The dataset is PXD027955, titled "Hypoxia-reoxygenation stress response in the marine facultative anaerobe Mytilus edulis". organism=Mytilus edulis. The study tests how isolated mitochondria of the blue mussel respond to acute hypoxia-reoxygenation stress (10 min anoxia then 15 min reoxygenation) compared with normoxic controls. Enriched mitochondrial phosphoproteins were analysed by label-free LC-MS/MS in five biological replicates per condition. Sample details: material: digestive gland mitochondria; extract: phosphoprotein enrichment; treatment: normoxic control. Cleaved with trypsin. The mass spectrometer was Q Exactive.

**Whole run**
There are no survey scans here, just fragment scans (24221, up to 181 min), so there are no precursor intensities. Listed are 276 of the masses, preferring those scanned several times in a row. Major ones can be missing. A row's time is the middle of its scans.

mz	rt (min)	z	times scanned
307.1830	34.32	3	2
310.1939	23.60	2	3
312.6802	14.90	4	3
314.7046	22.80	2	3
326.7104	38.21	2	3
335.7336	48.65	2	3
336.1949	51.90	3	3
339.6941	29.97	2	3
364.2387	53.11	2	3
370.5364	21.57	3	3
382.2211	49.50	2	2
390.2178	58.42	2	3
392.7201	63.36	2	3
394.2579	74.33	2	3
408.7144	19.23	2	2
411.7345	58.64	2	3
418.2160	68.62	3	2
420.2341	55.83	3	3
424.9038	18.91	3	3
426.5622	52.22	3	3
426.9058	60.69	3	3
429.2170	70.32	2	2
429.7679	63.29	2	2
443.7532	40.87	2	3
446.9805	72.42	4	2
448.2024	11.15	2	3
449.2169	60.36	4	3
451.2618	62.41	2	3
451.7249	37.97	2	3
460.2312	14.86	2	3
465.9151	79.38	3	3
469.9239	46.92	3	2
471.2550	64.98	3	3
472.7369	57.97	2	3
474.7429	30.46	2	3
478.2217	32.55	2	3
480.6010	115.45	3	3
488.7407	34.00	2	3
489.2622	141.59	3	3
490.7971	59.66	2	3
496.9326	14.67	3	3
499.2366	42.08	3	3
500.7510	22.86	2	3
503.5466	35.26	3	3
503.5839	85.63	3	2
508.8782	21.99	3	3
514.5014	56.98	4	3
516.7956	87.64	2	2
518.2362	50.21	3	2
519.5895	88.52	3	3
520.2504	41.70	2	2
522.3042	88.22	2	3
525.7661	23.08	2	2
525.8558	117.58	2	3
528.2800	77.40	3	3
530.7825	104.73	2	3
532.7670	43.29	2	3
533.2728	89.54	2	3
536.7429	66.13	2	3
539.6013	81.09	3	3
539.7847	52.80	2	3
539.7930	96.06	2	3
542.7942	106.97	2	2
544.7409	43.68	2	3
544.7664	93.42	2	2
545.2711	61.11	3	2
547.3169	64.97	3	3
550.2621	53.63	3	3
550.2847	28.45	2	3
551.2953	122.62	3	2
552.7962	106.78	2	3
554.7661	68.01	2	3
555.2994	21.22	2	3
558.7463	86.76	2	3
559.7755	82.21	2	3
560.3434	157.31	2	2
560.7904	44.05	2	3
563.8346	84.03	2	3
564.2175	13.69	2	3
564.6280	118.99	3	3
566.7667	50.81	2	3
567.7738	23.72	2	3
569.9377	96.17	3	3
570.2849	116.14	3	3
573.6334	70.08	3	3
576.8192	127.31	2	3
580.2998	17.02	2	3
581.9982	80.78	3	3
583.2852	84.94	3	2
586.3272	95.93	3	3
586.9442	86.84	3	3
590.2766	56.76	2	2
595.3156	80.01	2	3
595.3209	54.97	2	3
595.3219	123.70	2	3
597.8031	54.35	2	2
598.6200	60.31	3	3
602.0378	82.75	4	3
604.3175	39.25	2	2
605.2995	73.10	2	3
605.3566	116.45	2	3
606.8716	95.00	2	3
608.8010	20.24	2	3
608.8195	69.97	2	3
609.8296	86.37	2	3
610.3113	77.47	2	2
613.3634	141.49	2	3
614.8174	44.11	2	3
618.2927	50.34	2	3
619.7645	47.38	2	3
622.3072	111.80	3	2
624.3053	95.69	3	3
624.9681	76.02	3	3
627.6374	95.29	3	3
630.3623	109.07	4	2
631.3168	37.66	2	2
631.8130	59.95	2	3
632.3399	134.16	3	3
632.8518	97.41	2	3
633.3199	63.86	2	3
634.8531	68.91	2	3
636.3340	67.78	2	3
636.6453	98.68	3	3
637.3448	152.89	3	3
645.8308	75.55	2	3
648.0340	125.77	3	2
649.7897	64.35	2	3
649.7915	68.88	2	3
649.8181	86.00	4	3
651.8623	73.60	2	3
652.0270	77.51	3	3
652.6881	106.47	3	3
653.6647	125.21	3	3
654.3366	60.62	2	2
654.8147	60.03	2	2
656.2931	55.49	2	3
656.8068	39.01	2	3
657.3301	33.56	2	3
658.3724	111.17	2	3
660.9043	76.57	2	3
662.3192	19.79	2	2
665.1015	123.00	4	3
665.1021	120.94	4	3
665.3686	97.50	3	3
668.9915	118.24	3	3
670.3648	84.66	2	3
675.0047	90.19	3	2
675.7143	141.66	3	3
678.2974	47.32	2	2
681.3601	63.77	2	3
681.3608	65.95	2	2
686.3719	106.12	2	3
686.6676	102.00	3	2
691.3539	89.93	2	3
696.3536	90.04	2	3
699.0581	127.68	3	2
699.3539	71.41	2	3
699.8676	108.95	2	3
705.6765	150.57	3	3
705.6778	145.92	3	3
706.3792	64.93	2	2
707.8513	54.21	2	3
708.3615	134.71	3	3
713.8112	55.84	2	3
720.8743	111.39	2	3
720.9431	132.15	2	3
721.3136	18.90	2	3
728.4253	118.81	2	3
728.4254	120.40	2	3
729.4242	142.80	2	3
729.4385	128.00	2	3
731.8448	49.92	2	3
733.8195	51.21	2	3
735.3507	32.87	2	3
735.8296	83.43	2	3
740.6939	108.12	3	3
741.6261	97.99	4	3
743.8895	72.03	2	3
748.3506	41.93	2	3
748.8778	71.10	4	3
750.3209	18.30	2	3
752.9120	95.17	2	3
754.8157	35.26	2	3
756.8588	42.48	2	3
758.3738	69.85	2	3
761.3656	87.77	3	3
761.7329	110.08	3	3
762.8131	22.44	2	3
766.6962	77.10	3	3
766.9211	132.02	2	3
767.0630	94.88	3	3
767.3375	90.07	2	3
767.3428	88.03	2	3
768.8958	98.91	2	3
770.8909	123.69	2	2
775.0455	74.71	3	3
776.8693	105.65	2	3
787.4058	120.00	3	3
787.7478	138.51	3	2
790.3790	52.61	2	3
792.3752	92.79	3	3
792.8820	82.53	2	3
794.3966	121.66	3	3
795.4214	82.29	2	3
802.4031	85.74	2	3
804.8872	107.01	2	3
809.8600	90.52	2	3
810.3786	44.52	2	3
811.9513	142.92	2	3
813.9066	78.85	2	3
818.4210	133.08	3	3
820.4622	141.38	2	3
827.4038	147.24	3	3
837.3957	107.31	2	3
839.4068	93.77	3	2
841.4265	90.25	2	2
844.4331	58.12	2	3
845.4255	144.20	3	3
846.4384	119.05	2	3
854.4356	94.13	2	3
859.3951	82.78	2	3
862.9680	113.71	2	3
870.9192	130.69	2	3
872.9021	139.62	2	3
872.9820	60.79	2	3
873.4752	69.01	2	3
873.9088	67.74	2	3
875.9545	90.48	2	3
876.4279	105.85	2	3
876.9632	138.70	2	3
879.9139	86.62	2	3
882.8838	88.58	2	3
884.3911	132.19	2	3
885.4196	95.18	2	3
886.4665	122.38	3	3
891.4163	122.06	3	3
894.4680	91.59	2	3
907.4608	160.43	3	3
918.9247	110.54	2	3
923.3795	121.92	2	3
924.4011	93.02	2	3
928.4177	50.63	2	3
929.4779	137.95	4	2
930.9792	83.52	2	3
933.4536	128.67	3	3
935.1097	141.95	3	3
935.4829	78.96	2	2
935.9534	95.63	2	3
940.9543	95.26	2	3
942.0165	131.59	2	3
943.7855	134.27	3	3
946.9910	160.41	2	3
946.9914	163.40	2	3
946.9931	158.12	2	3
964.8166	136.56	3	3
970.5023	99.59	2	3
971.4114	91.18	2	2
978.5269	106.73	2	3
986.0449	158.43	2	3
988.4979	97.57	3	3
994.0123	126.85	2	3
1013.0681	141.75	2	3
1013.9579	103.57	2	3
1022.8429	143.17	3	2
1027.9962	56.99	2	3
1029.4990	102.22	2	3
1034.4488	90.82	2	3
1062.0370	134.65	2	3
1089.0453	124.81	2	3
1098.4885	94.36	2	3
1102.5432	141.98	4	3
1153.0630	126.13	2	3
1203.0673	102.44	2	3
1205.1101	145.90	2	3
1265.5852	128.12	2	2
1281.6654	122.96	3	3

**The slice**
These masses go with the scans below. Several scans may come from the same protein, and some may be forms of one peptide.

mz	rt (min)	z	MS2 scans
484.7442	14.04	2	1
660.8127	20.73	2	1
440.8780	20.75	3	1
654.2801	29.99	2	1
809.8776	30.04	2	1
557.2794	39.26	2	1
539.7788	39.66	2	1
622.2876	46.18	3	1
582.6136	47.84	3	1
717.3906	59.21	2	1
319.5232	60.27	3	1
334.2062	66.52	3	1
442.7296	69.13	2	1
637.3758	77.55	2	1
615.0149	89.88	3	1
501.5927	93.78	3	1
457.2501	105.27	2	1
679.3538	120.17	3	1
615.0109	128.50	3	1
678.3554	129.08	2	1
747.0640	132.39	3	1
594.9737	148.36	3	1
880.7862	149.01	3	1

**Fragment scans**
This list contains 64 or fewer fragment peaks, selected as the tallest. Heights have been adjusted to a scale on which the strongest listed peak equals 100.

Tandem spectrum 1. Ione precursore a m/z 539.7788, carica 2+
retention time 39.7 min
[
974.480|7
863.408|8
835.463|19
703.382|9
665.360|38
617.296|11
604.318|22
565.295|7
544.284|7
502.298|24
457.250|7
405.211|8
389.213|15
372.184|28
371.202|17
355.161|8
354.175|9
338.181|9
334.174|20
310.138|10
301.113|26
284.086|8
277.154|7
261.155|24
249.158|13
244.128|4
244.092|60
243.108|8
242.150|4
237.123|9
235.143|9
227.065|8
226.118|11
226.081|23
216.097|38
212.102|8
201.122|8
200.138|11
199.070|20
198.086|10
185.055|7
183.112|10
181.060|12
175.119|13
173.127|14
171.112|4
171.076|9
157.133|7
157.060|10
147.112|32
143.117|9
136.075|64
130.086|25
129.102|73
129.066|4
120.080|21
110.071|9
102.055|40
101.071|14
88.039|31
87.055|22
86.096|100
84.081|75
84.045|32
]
Ranked matches: {"NEGIYIQNK": "99%"}
Source protein: Major vault protein (MEDL_12087, A0A8S3QQT6)
Peak identities:
* 84.045 = E-H2O immonium
* 84.081 = K-NH3 immonium
* 86.096 = L/I immonium
* 87.055 = a1
* 101.071 = Q immonium
* 102.055 = E immonium
* 129.102 = y1-H2O
* 130.086 = y1-NH3
* 136.075 = Y immonium
* 143.117 = internal-GI-CO
* 147.112 = y1
* 171.112 = internal-GI
* 216.097 = a2
* 226.081 = b2-H2O
* 227.065 = b2-NH3
* 242.150 = internal-IQ
* 243.108 = internal-QN
* 244.092 = b2
* 244.128 = y2-NH3
* 249.158 = internal-IY-CO
* 261.155 = y2
* 277.154 = internal-IY
* 284.086 = b3-NH3
* 301.113 = b3
* 334.174 = internal-GIY
* 371.202 = y3-H2O
* 372.184 = y3-NH3
* 389.213 = y3
* 405.211 = internal-YIQ
* 502.298 = y4
* 665.360 = y5
* 835.463 = y7

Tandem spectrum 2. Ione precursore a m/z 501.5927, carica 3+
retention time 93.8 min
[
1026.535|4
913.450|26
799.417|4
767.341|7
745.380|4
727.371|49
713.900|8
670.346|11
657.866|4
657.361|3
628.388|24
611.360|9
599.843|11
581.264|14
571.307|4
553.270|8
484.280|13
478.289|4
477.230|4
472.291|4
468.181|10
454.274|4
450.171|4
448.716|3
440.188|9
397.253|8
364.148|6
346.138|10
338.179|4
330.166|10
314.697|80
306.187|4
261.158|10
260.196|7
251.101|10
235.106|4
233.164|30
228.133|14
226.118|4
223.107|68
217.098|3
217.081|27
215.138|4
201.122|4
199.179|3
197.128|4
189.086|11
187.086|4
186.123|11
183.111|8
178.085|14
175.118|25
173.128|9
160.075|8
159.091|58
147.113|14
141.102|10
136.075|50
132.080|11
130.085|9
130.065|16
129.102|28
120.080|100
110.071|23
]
Ranked matches: {"LFSELWGGESHLK": "99%"}
Source protein: Ethylmalonyl-CoA decarboxylase (MEDL_9186, A0A8S3QHA6)
Peak identities:
* 110.071 = H immonium
* 120.080 = F immonium
* 129.102 = y1-H2O
* 130.085 = y1-NH3
* 147.113 = y1
* 159.091 = W immonium
* 233.164 = a2
* 260.196 = y2
* 261.158 = b2
* 330.166 = internal-SEL
* 338.179 = internal-SHL
* 346.138 = internal-FSE-H2O
* 364.148 = internal-FSE
* 397.253 = y3
* 448.716 = y8-NH3^2
* 477.230 = b4
* 484.280 = y4
* 670.346 = y6
* 727.371 = y7
* 913.450 = y8
* 1026.535 = y9

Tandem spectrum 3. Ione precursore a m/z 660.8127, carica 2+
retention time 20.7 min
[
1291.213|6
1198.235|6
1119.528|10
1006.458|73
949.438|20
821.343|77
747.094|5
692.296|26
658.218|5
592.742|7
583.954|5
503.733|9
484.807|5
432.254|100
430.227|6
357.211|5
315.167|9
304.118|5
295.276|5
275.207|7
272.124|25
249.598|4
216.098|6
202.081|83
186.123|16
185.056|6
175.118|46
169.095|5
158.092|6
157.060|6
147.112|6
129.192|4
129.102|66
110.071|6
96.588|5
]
Ranked matches: {"SNLGKEEEMQR": "99%"}
Source protein: SLK (MEDL_49682, A0A8S3U181)
Peak identities:
* 158.092 = y1-NH3
* 175.118 = y1
* 185.056 = b2-NH3
* 186.123 = internal-GK
* 202.081 = b2
* 315.167 = b3
* 503.733 = y8^2
* 692.296 = y5
* 821.343 = y6
* 949.438 = y7
* 1006.458 = y8

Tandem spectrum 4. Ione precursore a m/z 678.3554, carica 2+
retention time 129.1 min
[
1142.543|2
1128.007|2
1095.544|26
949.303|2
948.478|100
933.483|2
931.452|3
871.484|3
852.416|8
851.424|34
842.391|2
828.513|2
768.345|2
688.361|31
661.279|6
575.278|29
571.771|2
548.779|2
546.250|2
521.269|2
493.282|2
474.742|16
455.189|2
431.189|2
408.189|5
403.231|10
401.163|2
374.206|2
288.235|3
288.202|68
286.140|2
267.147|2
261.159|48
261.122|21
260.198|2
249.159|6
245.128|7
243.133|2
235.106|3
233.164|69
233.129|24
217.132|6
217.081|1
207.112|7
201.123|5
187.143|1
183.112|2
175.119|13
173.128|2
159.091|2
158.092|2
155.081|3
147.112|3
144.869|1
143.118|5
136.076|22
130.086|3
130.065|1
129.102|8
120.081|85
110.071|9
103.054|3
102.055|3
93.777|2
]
Ranked matches: {"LFFPYIGDDIR": "99%"}
Source protein: long-chain-fatty-acid--CoA ligase (MEDL_45892, A0A8S3TI71)
Peak identities:
* 120.081 = F immonium
* 136.076 = Y immonium
* 158.092 = y1-NH3
* 175.119 = y1
* 217.132 = internal-FP-CO
* 233.129 = internal-PY-CO
* 233.164 = a2
* 245.128 = internal-FP
* 261.122 = internal-PY
* 261.159 = b2
* 286.140 = internal-IGD
* 288.202 = y2
* 374.206 = internal-PYI
* 401.163 = internal-IGDD
* 403.231 = y3
* 408.189 = internal-FPY
* 474.742 = y8^2
* 575.278 = y5
* 661.279 = internal-PYIGDD
* 688.361 = y6
* 851.424 = y7
* 931.452 = y8-NH3
* 948.478 = y8
* 1095.544 = y9

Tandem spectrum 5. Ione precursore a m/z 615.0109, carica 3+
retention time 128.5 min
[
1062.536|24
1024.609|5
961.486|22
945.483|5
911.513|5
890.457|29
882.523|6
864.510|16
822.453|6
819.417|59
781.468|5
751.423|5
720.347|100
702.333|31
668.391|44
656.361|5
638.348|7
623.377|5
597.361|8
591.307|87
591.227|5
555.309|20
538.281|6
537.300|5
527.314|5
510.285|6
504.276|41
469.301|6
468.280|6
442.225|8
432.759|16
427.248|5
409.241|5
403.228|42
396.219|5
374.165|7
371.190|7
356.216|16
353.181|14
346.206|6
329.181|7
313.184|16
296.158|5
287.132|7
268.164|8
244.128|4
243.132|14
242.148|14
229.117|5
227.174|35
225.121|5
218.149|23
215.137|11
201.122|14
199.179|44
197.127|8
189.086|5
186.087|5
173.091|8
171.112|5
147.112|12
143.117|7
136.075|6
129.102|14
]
Ranked matches: {"LLELQAITAAVESTGQAK": "99%"}
Source protein: Major vault protein (MEDL_12087, A0A8S3QQT6)
Peak identities:
* 129.102 = y1-H2O
* 143.117 = internal-AV-CO
* 147.112 = y1
* 171.112 = internal-AV
* 173.091 = internal-TA
* 186.087 = internal-GQ
* 189.086 = internal-ST
* 197.127 = internal-IT-H2O
* 199.179 = a2
* 201.122 = y2-NH3
* 215.137 = internal-IT
* 218.149 = y2
* 225.121 = internal-LE-H2O
* 227.174 = b2
* 229.117 = internal-VE
* 242.148 = internal-LQ
* 243.132 = internal-LE
* 244.128 = y5-NH3^2
* 287.132 = internal-TGQ
* 296.158 = y6^2
* 313.184 = internal-LQA
* 329.181 = y3-NH3
* 346.206 = y3
* 353.181 = internal-ELQ-H2O
* 356.216 = b3
* 371.190 = internal-ELQ
* 374.165 = internal-STGQ
* 403.228 = y4
* 442.225 = internal-ELQA
* 469.301 = b4
* 504.276 = y5
* 591.307 = y6
* 597.361 = b5
* 668.391 = b6
* 702.333 = y7-H2O
* 720.347 = y7
* 781.468 = b7
* 819.417 = y8
* 864.510 = b8-H2O
* 882.523 = b8
* 890.457 = y9
* 961.486 = y10
* 1024.609 = b10
* 1062.536 = y11

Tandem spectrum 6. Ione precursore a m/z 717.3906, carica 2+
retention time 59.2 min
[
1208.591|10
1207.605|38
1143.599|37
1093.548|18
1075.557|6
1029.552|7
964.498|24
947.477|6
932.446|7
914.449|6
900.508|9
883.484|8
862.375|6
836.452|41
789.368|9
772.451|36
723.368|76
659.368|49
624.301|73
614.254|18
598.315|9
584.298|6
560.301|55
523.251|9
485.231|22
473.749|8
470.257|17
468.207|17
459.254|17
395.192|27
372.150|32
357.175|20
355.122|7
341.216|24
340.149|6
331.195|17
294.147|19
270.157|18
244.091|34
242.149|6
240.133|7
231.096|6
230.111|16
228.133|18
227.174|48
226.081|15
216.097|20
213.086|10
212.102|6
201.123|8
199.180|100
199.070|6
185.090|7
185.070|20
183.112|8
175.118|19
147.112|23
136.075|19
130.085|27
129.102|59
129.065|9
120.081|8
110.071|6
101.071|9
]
Ranked matches: {"ILNEQIVTQTM(+15.99)K": "99%"}
Source protein: long-chain-fatty-acid--CoA ligase (MEDL_45892, A0A8S3TI71)
Peak identities:
* 101.071 = Q immonium
* 129.102 = y1-H2O
* 130.085 = y1-NH3
* 147.112 = y1
* 183.112 = internal-VT-H2O
* 199.180 = a2
* 201.123 = internal-VT
* 212.102 = internal-TQ-H2O
* 216.097 = internal-NE-CO
* 226.081 = internal-NE-H2O
* 227.174 = b2
* 228.133 = internal-LN
* 230.111 = internal-TQ
* 242.149 = internal-QI
* 244.091 = internal-NE
* 294.147 = y2
* 331.195 = y3-CH4SO
* 341.216 = b3
* 357.175 = internal-LNE
* 372.150 = internal-NEQ
* 395.192 = y3
* 459.254 = y4-CH4SO
* 470.257 = b4
* 473.749 = y8-H2O^2
* 485.231 = internal-LNEQ
* 523.251 = y4
* 560.301 = y5-CH4SO
* 598.315 = b5
* 624.301 = y5
* 659.368 = y6-CH4SO
* 723.368 = y6
* 772.451 = y7-CH4SO
* 836.452 = y7
* 900.508 = y8-CH4SO
* 947.477 = y8-NH3
* 964.498 = y8
* 1029.552 = y9-CH4SO
* 1093.548 = y9
* 1143.599 = y10-CH4SO
* 1207.605 = y10

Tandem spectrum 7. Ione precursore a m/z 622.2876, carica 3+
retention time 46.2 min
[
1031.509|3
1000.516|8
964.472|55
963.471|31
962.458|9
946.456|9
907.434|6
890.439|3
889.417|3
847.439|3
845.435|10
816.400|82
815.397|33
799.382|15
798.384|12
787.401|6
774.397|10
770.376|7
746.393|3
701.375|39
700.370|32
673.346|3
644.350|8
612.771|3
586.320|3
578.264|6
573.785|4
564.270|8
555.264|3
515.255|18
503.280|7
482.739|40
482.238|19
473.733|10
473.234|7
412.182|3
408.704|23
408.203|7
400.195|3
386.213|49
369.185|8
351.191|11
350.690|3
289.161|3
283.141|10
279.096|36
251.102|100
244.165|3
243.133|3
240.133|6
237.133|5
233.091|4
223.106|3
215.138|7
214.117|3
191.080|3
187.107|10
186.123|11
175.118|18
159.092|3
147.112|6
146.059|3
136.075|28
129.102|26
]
Ranked matches: no peptide assigned

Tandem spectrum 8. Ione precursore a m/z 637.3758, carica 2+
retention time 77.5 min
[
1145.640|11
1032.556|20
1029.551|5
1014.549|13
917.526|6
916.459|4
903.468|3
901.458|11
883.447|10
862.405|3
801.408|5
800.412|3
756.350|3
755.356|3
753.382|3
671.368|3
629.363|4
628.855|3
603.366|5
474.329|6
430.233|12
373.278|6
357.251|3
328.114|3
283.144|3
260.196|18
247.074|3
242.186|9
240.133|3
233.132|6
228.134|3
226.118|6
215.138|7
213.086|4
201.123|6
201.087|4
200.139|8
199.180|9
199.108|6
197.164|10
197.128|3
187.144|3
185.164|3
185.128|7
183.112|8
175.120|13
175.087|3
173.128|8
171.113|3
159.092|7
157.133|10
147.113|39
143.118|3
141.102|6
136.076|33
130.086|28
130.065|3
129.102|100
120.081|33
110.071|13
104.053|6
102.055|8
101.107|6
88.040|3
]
Ranked matches: {"KLDSNIETLLK": "90%"}
Source protein: Major vault protein (MEDL_12087, A0A8S3QQT6)
Peak identities:
* 88.040 = D immonium
* 101.107 = a1
* 102.055 = E immonium
* 129.102 = y1-H2O
* 130.086 = y1-NH3
* 147.113 = y1
* 242.186 = b2
* 260.196 = y2
* 373.278 = y3
* 474.329 = y4
* 603.366 = y5
* 628.855 = p-NH3^2
* 671.368 = b6
* 800.412 = b7
* 883.447 = b8-H2O
* 901.458 = b8
* 917.526 = y8
* 1014.549 = b9
* 1032.556 = y9
* 1145.640 = y10

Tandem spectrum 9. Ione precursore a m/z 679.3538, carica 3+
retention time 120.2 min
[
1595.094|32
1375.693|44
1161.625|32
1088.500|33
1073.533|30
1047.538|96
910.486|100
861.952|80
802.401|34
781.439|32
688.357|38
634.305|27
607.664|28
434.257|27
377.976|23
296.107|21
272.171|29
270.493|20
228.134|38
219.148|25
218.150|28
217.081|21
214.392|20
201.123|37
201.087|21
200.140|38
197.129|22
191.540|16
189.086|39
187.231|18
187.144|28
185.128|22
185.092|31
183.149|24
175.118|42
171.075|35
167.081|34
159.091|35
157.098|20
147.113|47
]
Ranked matches: {"TDPSFINTLHEAYLSSLK": "90%"}
Source protein: DCP1B (MEDL_34978, A0A8S3SN39)
Peak identities:
* 147.113 = y1
* 189.086 = a2
* 217.081 = b2
* 434.257 = y4
* 688.357 = y12^2
* 781.439 = y7
* 861.952 = y15^2
* 910.486 = y8
* 1047.538 = y9
* 1375.693 = y12

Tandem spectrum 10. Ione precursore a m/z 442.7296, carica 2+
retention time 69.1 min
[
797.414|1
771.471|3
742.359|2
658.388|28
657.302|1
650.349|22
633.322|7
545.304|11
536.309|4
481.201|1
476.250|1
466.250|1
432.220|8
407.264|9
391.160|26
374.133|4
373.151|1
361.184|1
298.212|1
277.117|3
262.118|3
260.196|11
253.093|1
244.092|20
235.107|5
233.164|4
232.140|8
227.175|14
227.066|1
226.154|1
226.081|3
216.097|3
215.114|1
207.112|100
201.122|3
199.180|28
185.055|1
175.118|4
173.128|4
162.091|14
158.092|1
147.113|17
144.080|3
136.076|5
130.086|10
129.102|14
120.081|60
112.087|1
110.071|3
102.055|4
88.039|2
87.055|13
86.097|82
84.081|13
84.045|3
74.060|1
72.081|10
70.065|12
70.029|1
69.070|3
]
Ranked matches: {"SFNEFIK": "99%"}
Source protein: SLK (MEDL_49682, A0A8S3U181)
Peak identities:
* 84.045 = E-H2O immonium
* 84.081 = K-NH3 immonium
* 86.097 = L/I immonium
* 87.055 = N immonium
* 102.055 = E immonium
* 120.081 = F immonium
* 129.102 = y1-H2O
* 130.086 = y1-NH3
* 147.113 = y1
* 207.112 = a2
* 216.097 = internal-NE-CO
* 226.081 = internal-NE-H2O
* 235.107 = b2
* 244.092 = internal-NE
* 260.196 = y2
* 262.118 = internal-FN
* 277.117 = internal-EF
* 373.151 = internal-FNE-H2O
* 391.160 = internal-FNE
* 407.264 = y3
* 536.309 = y4
* 633.322 = y5-NH3
* 650.349 = y5
* 797.414 = y6
Probably co-isolated: IILLAEGR (2+), giving y1 175.118, b2 227.175, y2 232.140, y3 361.184, y4 432.220, y5 545.304, y6 658.388, y7 771.471

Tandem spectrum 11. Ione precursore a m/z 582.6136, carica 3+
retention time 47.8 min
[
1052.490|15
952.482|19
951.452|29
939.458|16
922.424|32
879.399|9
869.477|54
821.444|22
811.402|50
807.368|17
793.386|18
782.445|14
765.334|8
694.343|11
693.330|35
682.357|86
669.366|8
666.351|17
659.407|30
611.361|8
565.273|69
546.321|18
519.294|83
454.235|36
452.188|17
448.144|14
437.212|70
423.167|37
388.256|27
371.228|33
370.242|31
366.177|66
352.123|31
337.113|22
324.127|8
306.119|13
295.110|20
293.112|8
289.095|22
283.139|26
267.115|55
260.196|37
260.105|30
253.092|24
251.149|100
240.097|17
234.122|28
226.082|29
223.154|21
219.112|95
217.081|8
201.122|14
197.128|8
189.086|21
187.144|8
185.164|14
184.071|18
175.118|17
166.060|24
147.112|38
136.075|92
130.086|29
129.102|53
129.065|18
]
Ranked matches: {"LHDAQQNQEYMQLK": "99%"}
Source protein: GOLIM4 (MEDL_21314, A0A8S3RGA0)
Peak identities:
* 129.102 = y1-H2O
* 130.086 = y1-NH3
* 136.075 = Y immonium
* 147.112 = y1
* 219.112 = b4^2
* 223.154 = a2
* 251.149 = b2
* 253.092 = internal-HD
* 260.105 = internal-MQ
* 260.196 = y2
* 267.115 = internal-YM-CO
* 283.139 = b5^2
* 293.112 = internal-EY
* 295.110 = internal-YM
* 324.127 = internal-HDA
* 366.177 = b3
* 370.242 = y3-H2O
* 371.228 = y3-NH3
* 388.256 = y3
* 423.167 = internal-YMQ
* 437.212 = b4
* 452.188 = internal-HDAQ
* 519.294 = y4
* 565.273 = b5
* 682.357 = y5
* 693.330 = b6
* 793.386 = y6-H2O
* 807.368 = b7
* 811.402 = y6
* 922.424 = y7-NH3
* 939.458 = y7

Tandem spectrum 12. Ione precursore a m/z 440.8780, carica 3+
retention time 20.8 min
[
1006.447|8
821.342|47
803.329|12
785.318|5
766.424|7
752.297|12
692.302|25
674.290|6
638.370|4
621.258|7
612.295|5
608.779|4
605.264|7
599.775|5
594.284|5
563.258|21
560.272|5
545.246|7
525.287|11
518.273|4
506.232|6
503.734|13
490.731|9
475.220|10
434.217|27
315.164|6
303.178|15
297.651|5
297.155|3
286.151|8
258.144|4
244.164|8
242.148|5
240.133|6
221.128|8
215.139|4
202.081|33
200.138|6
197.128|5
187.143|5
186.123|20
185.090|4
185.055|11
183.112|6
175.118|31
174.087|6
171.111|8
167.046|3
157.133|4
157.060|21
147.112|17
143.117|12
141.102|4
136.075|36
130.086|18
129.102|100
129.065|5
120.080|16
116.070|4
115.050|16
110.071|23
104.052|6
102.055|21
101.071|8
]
The same neutral mass as scan 3, in a different charge state and at about the same time. Shared peaks include that scan's b2, b3, y1, y5, y6, y8 and y8^2.
Ranked matches: {"SNLGKEEEMQR": "99%"}
Source protein: SLK (MEDL_49682, A0A8S3U181)
Peak identities:
* 101.071 = Q immonium
* 102.055 = E immonium
* 104.052 = M immonium
* 174.087 = a2
* 175.118 = y1
* 185.055 = b2-NH3
* 202.081 = b2
* 286.151 = y2-NH3
* 297.155 = b3-H2O
* 303.178 = y2
* 315.164 = b3
* 434.217 = y3
* 475.220 = y7^2
* 503.734 = y8^2
* 545.246 = y4-H2O
* 560.272 = y9^2
* 563.258 = y4
* 608.779 = y10-NH3^2
* 612.295 = b6-NH3
* 674.290 = y5-H2O
* 692.302 = y5
* 803.329 = y6-H2O
* 821.342 = y6
* 1006.447 = y8

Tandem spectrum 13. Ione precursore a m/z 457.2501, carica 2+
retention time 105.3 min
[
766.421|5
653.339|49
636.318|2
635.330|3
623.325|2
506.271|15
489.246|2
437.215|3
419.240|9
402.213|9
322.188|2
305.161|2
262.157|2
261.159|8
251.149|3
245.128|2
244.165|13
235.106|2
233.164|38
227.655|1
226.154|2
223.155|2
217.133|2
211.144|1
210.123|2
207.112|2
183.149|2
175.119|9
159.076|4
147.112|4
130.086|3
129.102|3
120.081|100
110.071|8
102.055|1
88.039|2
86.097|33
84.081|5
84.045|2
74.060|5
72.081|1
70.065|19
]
Ranked matches: {"FLFSPFR": "99%"}
Source protein: AQP1 (MEDL_30499, A0A8S3S6R5)
Peak identities:
* 70.065 = P immonium
* 86.097 = L/I immonium
* 120.081 = F immonium
* 175.119 = y1
* 207.112 = internal-FS-CO
* 233.164 = a2
* 235.106 = internal-FS
* 245.128 = y4-NH3^2
* 261.159 = b2
* 305.161 = y2-NH3
* 322.188 = y2
* 402.213 = y3-NH3
* 419.240 = y3
* 489.246 = y4-NH3
* 506.271 = y4
* 635.330 = y5-H2O
* 636.318 = y5-NH3
* 653.339 = y5
* 766.421 = y6

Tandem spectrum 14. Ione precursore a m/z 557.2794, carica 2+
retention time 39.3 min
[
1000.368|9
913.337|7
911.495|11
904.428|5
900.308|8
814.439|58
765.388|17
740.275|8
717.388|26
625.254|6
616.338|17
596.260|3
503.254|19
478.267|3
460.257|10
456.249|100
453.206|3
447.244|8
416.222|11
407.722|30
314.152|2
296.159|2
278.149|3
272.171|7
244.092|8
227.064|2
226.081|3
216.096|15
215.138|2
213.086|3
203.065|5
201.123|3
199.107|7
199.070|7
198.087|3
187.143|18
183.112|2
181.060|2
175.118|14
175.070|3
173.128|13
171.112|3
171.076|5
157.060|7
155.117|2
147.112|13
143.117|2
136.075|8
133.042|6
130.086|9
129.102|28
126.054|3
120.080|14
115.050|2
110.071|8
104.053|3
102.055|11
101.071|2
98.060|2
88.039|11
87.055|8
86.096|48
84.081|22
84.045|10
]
Ranked matches: {"SDPPTLSGPSR": "99%"}
Source protein: SLK (MEDL_49682, A0A8S3U181)
Peak identities:
* 86.096 = L/I immonium
* 88.039 = D immonium
* 171.112 = internal-PT-CO
* 173.128 = internal-LS-CO
* 175.070 = a2
* 175.118 = y1
* 183.112 = internal-LS-H2O
* 187.143 = internal-TL-CO
* 199.107 = internal-PT
* 201.123 = internal-LS
* 203.065 = b2
* 213.086 = internal-DP
* 215.138 = internal-TL
* 278.149 = internal-PPT-H2O
* 296.159 = internal-PPT
* 407.722 = y8^2
* 416.222 = y4
* 447.244 = y9-H2O^2
* 456.249 = y9^2
* 503.254 = y5
* 616.338 = y6
* 717.388 = y7
* 814.439 = y8
* 911.495 = y9

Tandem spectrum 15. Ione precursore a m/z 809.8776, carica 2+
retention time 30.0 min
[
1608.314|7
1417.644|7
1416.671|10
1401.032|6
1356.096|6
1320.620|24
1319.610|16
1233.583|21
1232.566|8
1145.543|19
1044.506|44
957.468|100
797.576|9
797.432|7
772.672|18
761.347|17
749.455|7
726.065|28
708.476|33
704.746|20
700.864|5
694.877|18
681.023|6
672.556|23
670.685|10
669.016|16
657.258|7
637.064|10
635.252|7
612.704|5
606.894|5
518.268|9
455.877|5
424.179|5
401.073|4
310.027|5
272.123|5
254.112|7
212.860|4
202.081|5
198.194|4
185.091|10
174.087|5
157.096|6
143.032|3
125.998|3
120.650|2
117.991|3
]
Ranked matches: {"NSPSSTSPVNEAANSR selected as M+1": "99%"}
Source protein: RSPRY1 (MEDL_32315, A0A8S3SE68)
Peak identities:
* 174.087 = a2
* 202.081 = b2
* 254.112 = internal-SPS-H2O
* 272.123 = internal-SPS
* 518.268 = y5
* 761.347 = y7
* 957.468 = y9
* 1044.506 = y10
* 1145.543 = y11
* 1232.566 = y12
* 1319.610 = y13
* 1320.620 = y13+i
* 1416.671 = y14

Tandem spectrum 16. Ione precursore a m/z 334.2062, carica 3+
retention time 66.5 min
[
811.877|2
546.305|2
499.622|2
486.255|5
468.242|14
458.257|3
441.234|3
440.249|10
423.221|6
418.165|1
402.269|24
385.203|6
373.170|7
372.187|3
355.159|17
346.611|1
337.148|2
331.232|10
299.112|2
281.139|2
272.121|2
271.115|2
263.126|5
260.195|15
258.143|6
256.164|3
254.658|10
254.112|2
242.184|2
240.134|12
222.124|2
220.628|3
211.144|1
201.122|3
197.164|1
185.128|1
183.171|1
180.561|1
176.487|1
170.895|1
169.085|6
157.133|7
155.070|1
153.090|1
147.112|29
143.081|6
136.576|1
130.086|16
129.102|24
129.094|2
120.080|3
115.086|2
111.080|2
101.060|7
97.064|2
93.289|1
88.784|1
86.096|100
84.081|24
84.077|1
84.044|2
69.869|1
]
Ranked matches: {"EKDILAALK": "99%"}
Source protein: SLK (MEDL_49682, A0A8S3U181)
Peak identities:
* 84.044 = E-H2O immonium
* 84.081 = K-NH3 immonium
* 86.096 = L/I immonium
* 115.086 = internal-AA-CO
* 129.102 = y1-H2O
* 130.086 = y1-NH3
* 143.081 = internal-AA
* 147.112 = y1
* 157.133 = internal-LA-CO
* 185.128 = internal-LA
* 240.134 = b2-H2O
* 242.184 = y2-H2O
* 256.164 = internal-LAA
* 258.143 = b2
* 260.195 = y2
* 331.232 = y3
* 355.159 = b3-H2O
* 373.170 = b3
* 402.269 = y4
* 458.257 = a4
* 468.242 = b4-H2O
* 486.255 = b4

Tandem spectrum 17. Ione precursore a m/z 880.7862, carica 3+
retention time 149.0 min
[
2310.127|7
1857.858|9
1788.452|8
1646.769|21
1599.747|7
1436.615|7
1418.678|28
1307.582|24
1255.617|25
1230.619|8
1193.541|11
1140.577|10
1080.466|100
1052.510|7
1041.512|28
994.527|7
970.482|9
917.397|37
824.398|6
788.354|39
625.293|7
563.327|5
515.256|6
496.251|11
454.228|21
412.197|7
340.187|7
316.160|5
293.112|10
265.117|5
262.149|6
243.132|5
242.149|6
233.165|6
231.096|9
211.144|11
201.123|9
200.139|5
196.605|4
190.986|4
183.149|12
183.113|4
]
Ranked matches: {"GVISWQLPLPLENIYEYEYASR": "90%"}
Source protein: SID1 transmembrane family member 2,SID1 transmembrane family member 1 (MEDL_66619, A0A8S3VMX6)
Peak identities:
* 183.113 = internal-IS-H2O
* 183.149 = internal-LP-CO
* 201.123 = internal-IS
* 211.144 = internal-LP
* 242.149 = internal-QL
* 243.132 = internal-LE
* 262.149 = y2
* 265.117 = internal-YE-CO
* 293.112 = internal-YE
* 316.160 = y3-NH3
* 340.187 = internal-PLE
* 454.228 = internal-PLEN
* 496.251 = y4
* 515.256 = internal-ISWQ
* 625.293 = y5
* 788.354 = y6
* 917.397 = y7
* 1080.466 = y8
* 1193.541 = y9
* 1307.582 = y10
* 1436.615 = y11
* 1646.769 = y13

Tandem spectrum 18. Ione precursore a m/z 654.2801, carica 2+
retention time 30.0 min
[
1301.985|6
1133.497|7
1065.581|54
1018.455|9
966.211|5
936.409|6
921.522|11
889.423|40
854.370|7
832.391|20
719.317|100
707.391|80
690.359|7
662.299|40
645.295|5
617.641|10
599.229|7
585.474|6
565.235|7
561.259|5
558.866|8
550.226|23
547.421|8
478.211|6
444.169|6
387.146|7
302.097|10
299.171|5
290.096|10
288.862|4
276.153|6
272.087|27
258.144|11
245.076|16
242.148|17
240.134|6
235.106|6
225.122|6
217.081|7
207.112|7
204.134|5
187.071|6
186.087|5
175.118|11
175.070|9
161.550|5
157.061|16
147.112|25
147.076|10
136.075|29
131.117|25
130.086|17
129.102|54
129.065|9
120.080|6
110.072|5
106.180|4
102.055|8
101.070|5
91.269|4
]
Ranked matches: {"SSDEGLGPSSDEK": "99%"}
Source protein: SLK (MEDL_49682, A0A8S3U181)
Peak identities:
* 102.055 = E immonium
* 129.102 = y1-H2O
* 130.086 = y1-NH3
* 147.076 = a2
* 147.112 = y1
* 157.061 = b2-H2O
* 175.070 = b2
* 258.144 = y2-H2O
* 272.087 = b3-H2O
* 276.153 = y2
* 290.096 = b3
* 302.097 = internal-DEG
* 387.146 = internal-PSSD
* 478.211 = y4
* 662.299 = y6
* 719.317 = y7
* 832.391 = y8
* 889.423 = y9
* 1018.455 = y10
* 1133.497 = y11

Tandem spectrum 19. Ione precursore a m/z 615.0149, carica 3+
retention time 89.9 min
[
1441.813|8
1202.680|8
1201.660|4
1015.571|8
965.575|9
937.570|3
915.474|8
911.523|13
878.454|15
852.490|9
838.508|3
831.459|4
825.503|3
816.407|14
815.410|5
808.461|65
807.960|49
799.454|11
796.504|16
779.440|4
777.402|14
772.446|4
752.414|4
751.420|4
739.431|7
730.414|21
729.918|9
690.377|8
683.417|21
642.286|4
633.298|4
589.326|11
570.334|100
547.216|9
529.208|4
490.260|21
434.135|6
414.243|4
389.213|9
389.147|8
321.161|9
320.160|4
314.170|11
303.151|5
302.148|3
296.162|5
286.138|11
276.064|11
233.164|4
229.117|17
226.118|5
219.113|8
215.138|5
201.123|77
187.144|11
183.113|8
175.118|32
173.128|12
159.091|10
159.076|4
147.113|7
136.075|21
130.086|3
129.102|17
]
Ranked matches: {"DLGVTRPLLTSTVTVDR": "99%"}
Source protein: Exocyst complex component Sec8 (MEDL_23545, A0A8S3RMI5)
Peak identities:
* 175.118 = y1
* 201.123 = a2
* 229.117 = b2
* 286.138 = b3
* 389.213 = y3
* 414.243 = internal-GVTR
* 490.260 = y4
* 589.326 = y5
* 690.377 = y6
* 729.918 = y13^2
* 777.402 = y7
* 779.440 = y14^2
* 799.454 = y15-NH3^2
* 807.960 = y15^2
* 808.461 = y15^2+i
* 852.490 = b8
* 878.454 = y8
* 965.575 = b9
* 1201.660 = y11

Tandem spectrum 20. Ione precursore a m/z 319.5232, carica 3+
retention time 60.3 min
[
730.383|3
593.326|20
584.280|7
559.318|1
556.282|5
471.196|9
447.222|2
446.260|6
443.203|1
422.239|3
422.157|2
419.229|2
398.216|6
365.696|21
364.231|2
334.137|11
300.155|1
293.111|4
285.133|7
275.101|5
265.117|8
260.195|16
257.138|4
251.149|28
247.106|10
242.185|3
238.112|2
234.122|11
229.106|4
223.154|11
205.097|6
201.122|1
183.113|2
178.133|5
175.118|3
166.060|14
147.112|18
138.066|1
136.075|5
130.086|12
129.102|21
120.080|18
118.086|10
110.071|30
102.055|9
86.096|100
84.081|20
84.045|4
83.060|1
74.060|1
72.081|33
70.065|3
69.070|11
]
Ranked matches: {"ILHFGELK": "99%"}
Source protein: AQP1 (MEDL_30499, A0A8S3S6R5)
Peak identities:
* 74.060 = y1^2
* 84.045 = E-H2O immonium
* 84.081 = K-NH3 immonium
* 86.096 = L/I immonium
* 102.055 = E immonium
* 110.071 = H immonium
* 120.080 = F immonium
* 129.102 = y1-H2O
* 130.086 = y1-NH3
* 147.112 = y1
* 205.097 = internal-FG
* 223.154 = internal-LH-CO
* 242.185 = y2-H2O
* 251.149 = internal-LH
* 257.138 = internal-HF-CO
* 260.195 = y2
* 285.133 = internal-HF
* 300.155 = internal-GEL
* 334.137 = internal-FGE
* 364.231 = b3
* 365.696 = y6^2
* 398.216 = internal-LHF
* 422.239 = y7^2
* 446.260 = y4
* 447.222 = internal-FGEL
* 471.196 = internal-HFGE
* 593.326 = y5
* 730.383 = y6

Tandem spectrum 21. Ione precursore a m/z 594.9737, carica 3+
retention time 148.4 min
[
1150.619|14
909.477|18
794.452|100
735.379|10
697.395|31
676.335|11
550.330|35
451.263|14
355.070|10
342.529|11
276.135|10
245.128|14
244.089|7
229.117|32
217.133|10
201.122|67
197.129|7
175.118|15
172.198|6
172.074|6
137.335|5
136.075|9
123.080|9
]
Ranked matches: {"DLEFQLQDPFVLYR": "99%"}
Source protein: DCP1B (MEDL_34978, A0A8S3SN39)
Peak identities:
* 136.075 = Y immonium
* 175.118 = y1
* 201.122 = a2
* 217.133 = internal-PF-CO
* 229.117 = b2
* 245.128 = internal-PF
* 276.135 = internal-FQ
* 451.263 = y3
* 550.330 = y4
* 697.395 = y5
* 794.452 = y6
* 909.477 = y7
* 1150.619 = y9

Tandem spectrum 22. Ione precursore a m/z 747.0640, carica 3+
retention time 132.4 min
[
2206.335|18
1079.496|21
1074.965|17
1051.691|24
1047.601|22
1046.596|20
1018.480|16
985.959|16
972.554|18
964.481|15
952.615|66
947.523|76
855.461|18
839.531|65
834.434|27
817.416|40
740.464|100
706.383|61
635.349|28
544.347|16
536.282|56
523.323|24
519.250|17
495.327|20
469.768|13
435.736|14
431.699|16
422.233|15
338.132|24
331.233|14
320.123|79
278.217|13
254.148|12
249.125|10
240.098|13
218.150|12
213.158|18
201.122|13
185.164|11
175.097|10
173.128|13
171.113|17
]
Ranked matches: {"SSYVLSDQQAIVLQAVNQFK selected as M+1": "90%"}
Source protein: Major vault protein (MEDL_12087, A0A8S3QQT6)
Peak identities:
* 171.113 = internal-AV
* 173.128 = internal-LS-CO
* 185.164 = internal-VL-CO
* 201.122 = internal-LS
* 213.158 = internal-VL
* 320.123 = b3-H2O
* 338.132 = b3
* 422.233 = y3
* 519.250 = y4-NH3
* 536.282 = y4
* 635.349 = y5
* 706.383 = y6
* 817.416 = y7-NH3
* 834.434 = y7
* 947.523 = y8
* 1046.596 = y9
* 1047.601 = y9+i
* 1079.496 = b10

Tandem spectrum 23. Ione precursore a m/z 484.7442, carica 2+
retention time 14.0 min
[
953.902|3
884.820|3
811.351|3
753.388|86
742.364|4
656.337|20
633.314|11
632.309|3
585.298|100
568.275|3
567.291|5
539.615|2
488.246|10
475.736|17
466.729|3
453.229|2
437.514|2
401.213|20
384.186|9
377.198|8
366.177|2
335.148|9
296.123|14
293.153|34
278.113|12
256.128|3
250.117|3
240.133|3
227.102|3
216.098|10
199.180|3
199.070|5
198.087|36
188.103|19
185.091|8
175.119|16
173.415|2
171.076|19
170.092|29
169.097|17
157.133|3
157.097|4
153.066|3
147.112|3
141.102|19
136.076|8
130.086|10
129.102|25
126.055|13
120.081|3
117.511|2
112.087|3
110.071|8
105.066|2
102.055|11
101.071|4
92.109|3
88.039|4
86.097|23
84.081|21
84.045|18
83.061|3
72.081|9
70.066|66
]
Ranked matches: {"QSPAPSPER": "99%"}
Source protein: SLK (MEDL_49682, A0A8S3U181)
Peak identities:
* 70.066 = P immonium
* 84.045 = E-H2O immonium
* 101.071 = a1
* 102.055 = E immonium
* 112.087 = R-NH3 immonium
* 141.102 = internal-PA-CO
* 157.097 = internal-SP-CO
* 169.097 = internal-PA
* 175.119 = y1
* 185.091 = internal-SP
* 188.103 = a2
* 198.087 = b2-H2O
* 199.070 = b2-NH3
* 216.098 = b2
* 227.102 = internal-PE
* 256.128 = internal-SPA
* 293.153 = y5^2
* 296.123 = b3-NH3
* 366.177 = b4-H2O
* 377.198 = y7^2
* 384.186 = b4
* 401.213 = y3
* 475.736 = p-H2O^2
* 488.246 = y4
* 567.291 = y5-H2O
* 568.275 = b6
* 585.298 = y5
* 656.337 = y6
* 753.388 = y7

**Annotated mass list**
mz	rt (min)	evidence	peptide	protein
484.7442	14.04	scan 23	QSPAPSPER	SLK (A0A8S3U181)
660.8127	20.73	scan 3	SNLGKEEEMQR	SLK (A0A8S3U181)
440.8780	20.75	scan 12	SNLGKEEEMQR	SLK (A0A8S3U181)
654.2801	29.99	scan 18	SSDEGLGPSSDEK	SLK (A0A8S3U181)
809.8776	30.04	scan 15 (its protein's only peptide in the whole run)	NSPSSTSPVNEAANSR selected as M+1	RSPRY1 (A0A8S3SE68) (rests on one peptide)
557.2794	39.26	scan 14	SDPPTLSGPSR	SLK (A0A8S3U181)
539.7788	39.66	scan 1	NEGIYIQNK	Major vault protein (A0A8S3QQT6)
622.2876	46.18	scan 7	not assigned	-
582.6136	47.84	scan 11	LHDAQQNQEYMQLK	GOLIM4 (A0A8S3RGA0)
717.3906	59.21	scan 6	ILNEQIVTQTM(+15.99)K	long-chain-fatty-acid--CoA ligase (A0A8S3TI71)
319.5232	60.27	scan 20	ILHFGELK	AQP1 (A0A8S3S6R5)
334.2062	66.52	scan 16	EKDILAALK	SLK (A0A8S3U181)
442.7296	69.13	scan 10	SFNEFIK	SLK (A0A8S3U181)
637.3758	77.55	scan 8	KLDSNIETLLK	Major vault protein (A0A8S3QQT6)
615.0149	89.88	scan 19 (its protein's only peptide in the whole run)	DLGVTRPLLTSTVTVDR	Exocyst complex component Sec8 (A0A8S3RMI5) (rests on one peptide)
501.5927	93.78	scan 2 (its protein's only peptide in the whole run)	LFSELWGGESHLK	Ethylmalonyl-CoA decarboxylase (A0A8S3QHA6) (rests on one peptide)
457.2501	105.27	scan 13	FLFSPFR	AQP1 (A0A8S3S6R5)
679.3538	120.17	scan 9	TDPSFINTLHEAYLSSLK	DCP1B (A0A8S3SN39)
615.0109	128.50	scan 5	LLELQAITAAVESTGQAK	Major vault protein (A0A8S3QQT6)
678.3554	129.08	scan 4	LFFPYIGDDIR	long-chain-fatty-acid--CoA ligase (A0A8S3TI71)
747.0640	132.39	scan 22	SSYVLSDQQAIVLQAVNQFK selected as M+1	Major vault protein (A0A8S3QQT6)
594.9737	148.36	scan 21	DLEFQLQDPFVLYR	DCP1B (A0A8S3SN39)
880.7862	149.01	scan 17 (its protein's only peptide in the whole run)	GVISWQLPLPLENIYEYEYASR	SID1 transmembrane family member 2,SID1 transmembrane family member 1 (A0A8S3VMX6) (rests on one peptide)

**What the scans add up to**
- Scans 1, 5, 8 and 22: 4 peptides of Major vault protein (MEDL_12087, A0A8S3QQT6). These scans cover residues 1062-1081, 1124-1132, 1158-1168 and 1416-1433 of its 1565 residues.
- Scans 3, 10, 12, 14, 16, 18 and 23: 6 peptides of SLK (MEDL_49682, A0A8S3U181). These scans cover residues 61-69, 256-266, 270-276, 464-472, 503-515 and 1057-1067 of its 1788 residues.
- Scans 4 and 6: 2 peptides of long-chain-fatty-acid--CoA ligase (MEDL_45892, A0A8S3TI71). These scans cover residues 24-34 and 535-546 of its 592 residues.
- Scans 9 and 21: 2 peptides of DCP1B (MEDL_34978, A0A8S3SN39). These scans cover residues 46-59 and 449-466 of its 471 residues.
- Scans 13 and 20: 2 peptides of AQP1 (MEDL_30499, A0A8S3S6R5). These scans cover residues 42-49 and 264-270 of its 311 residues.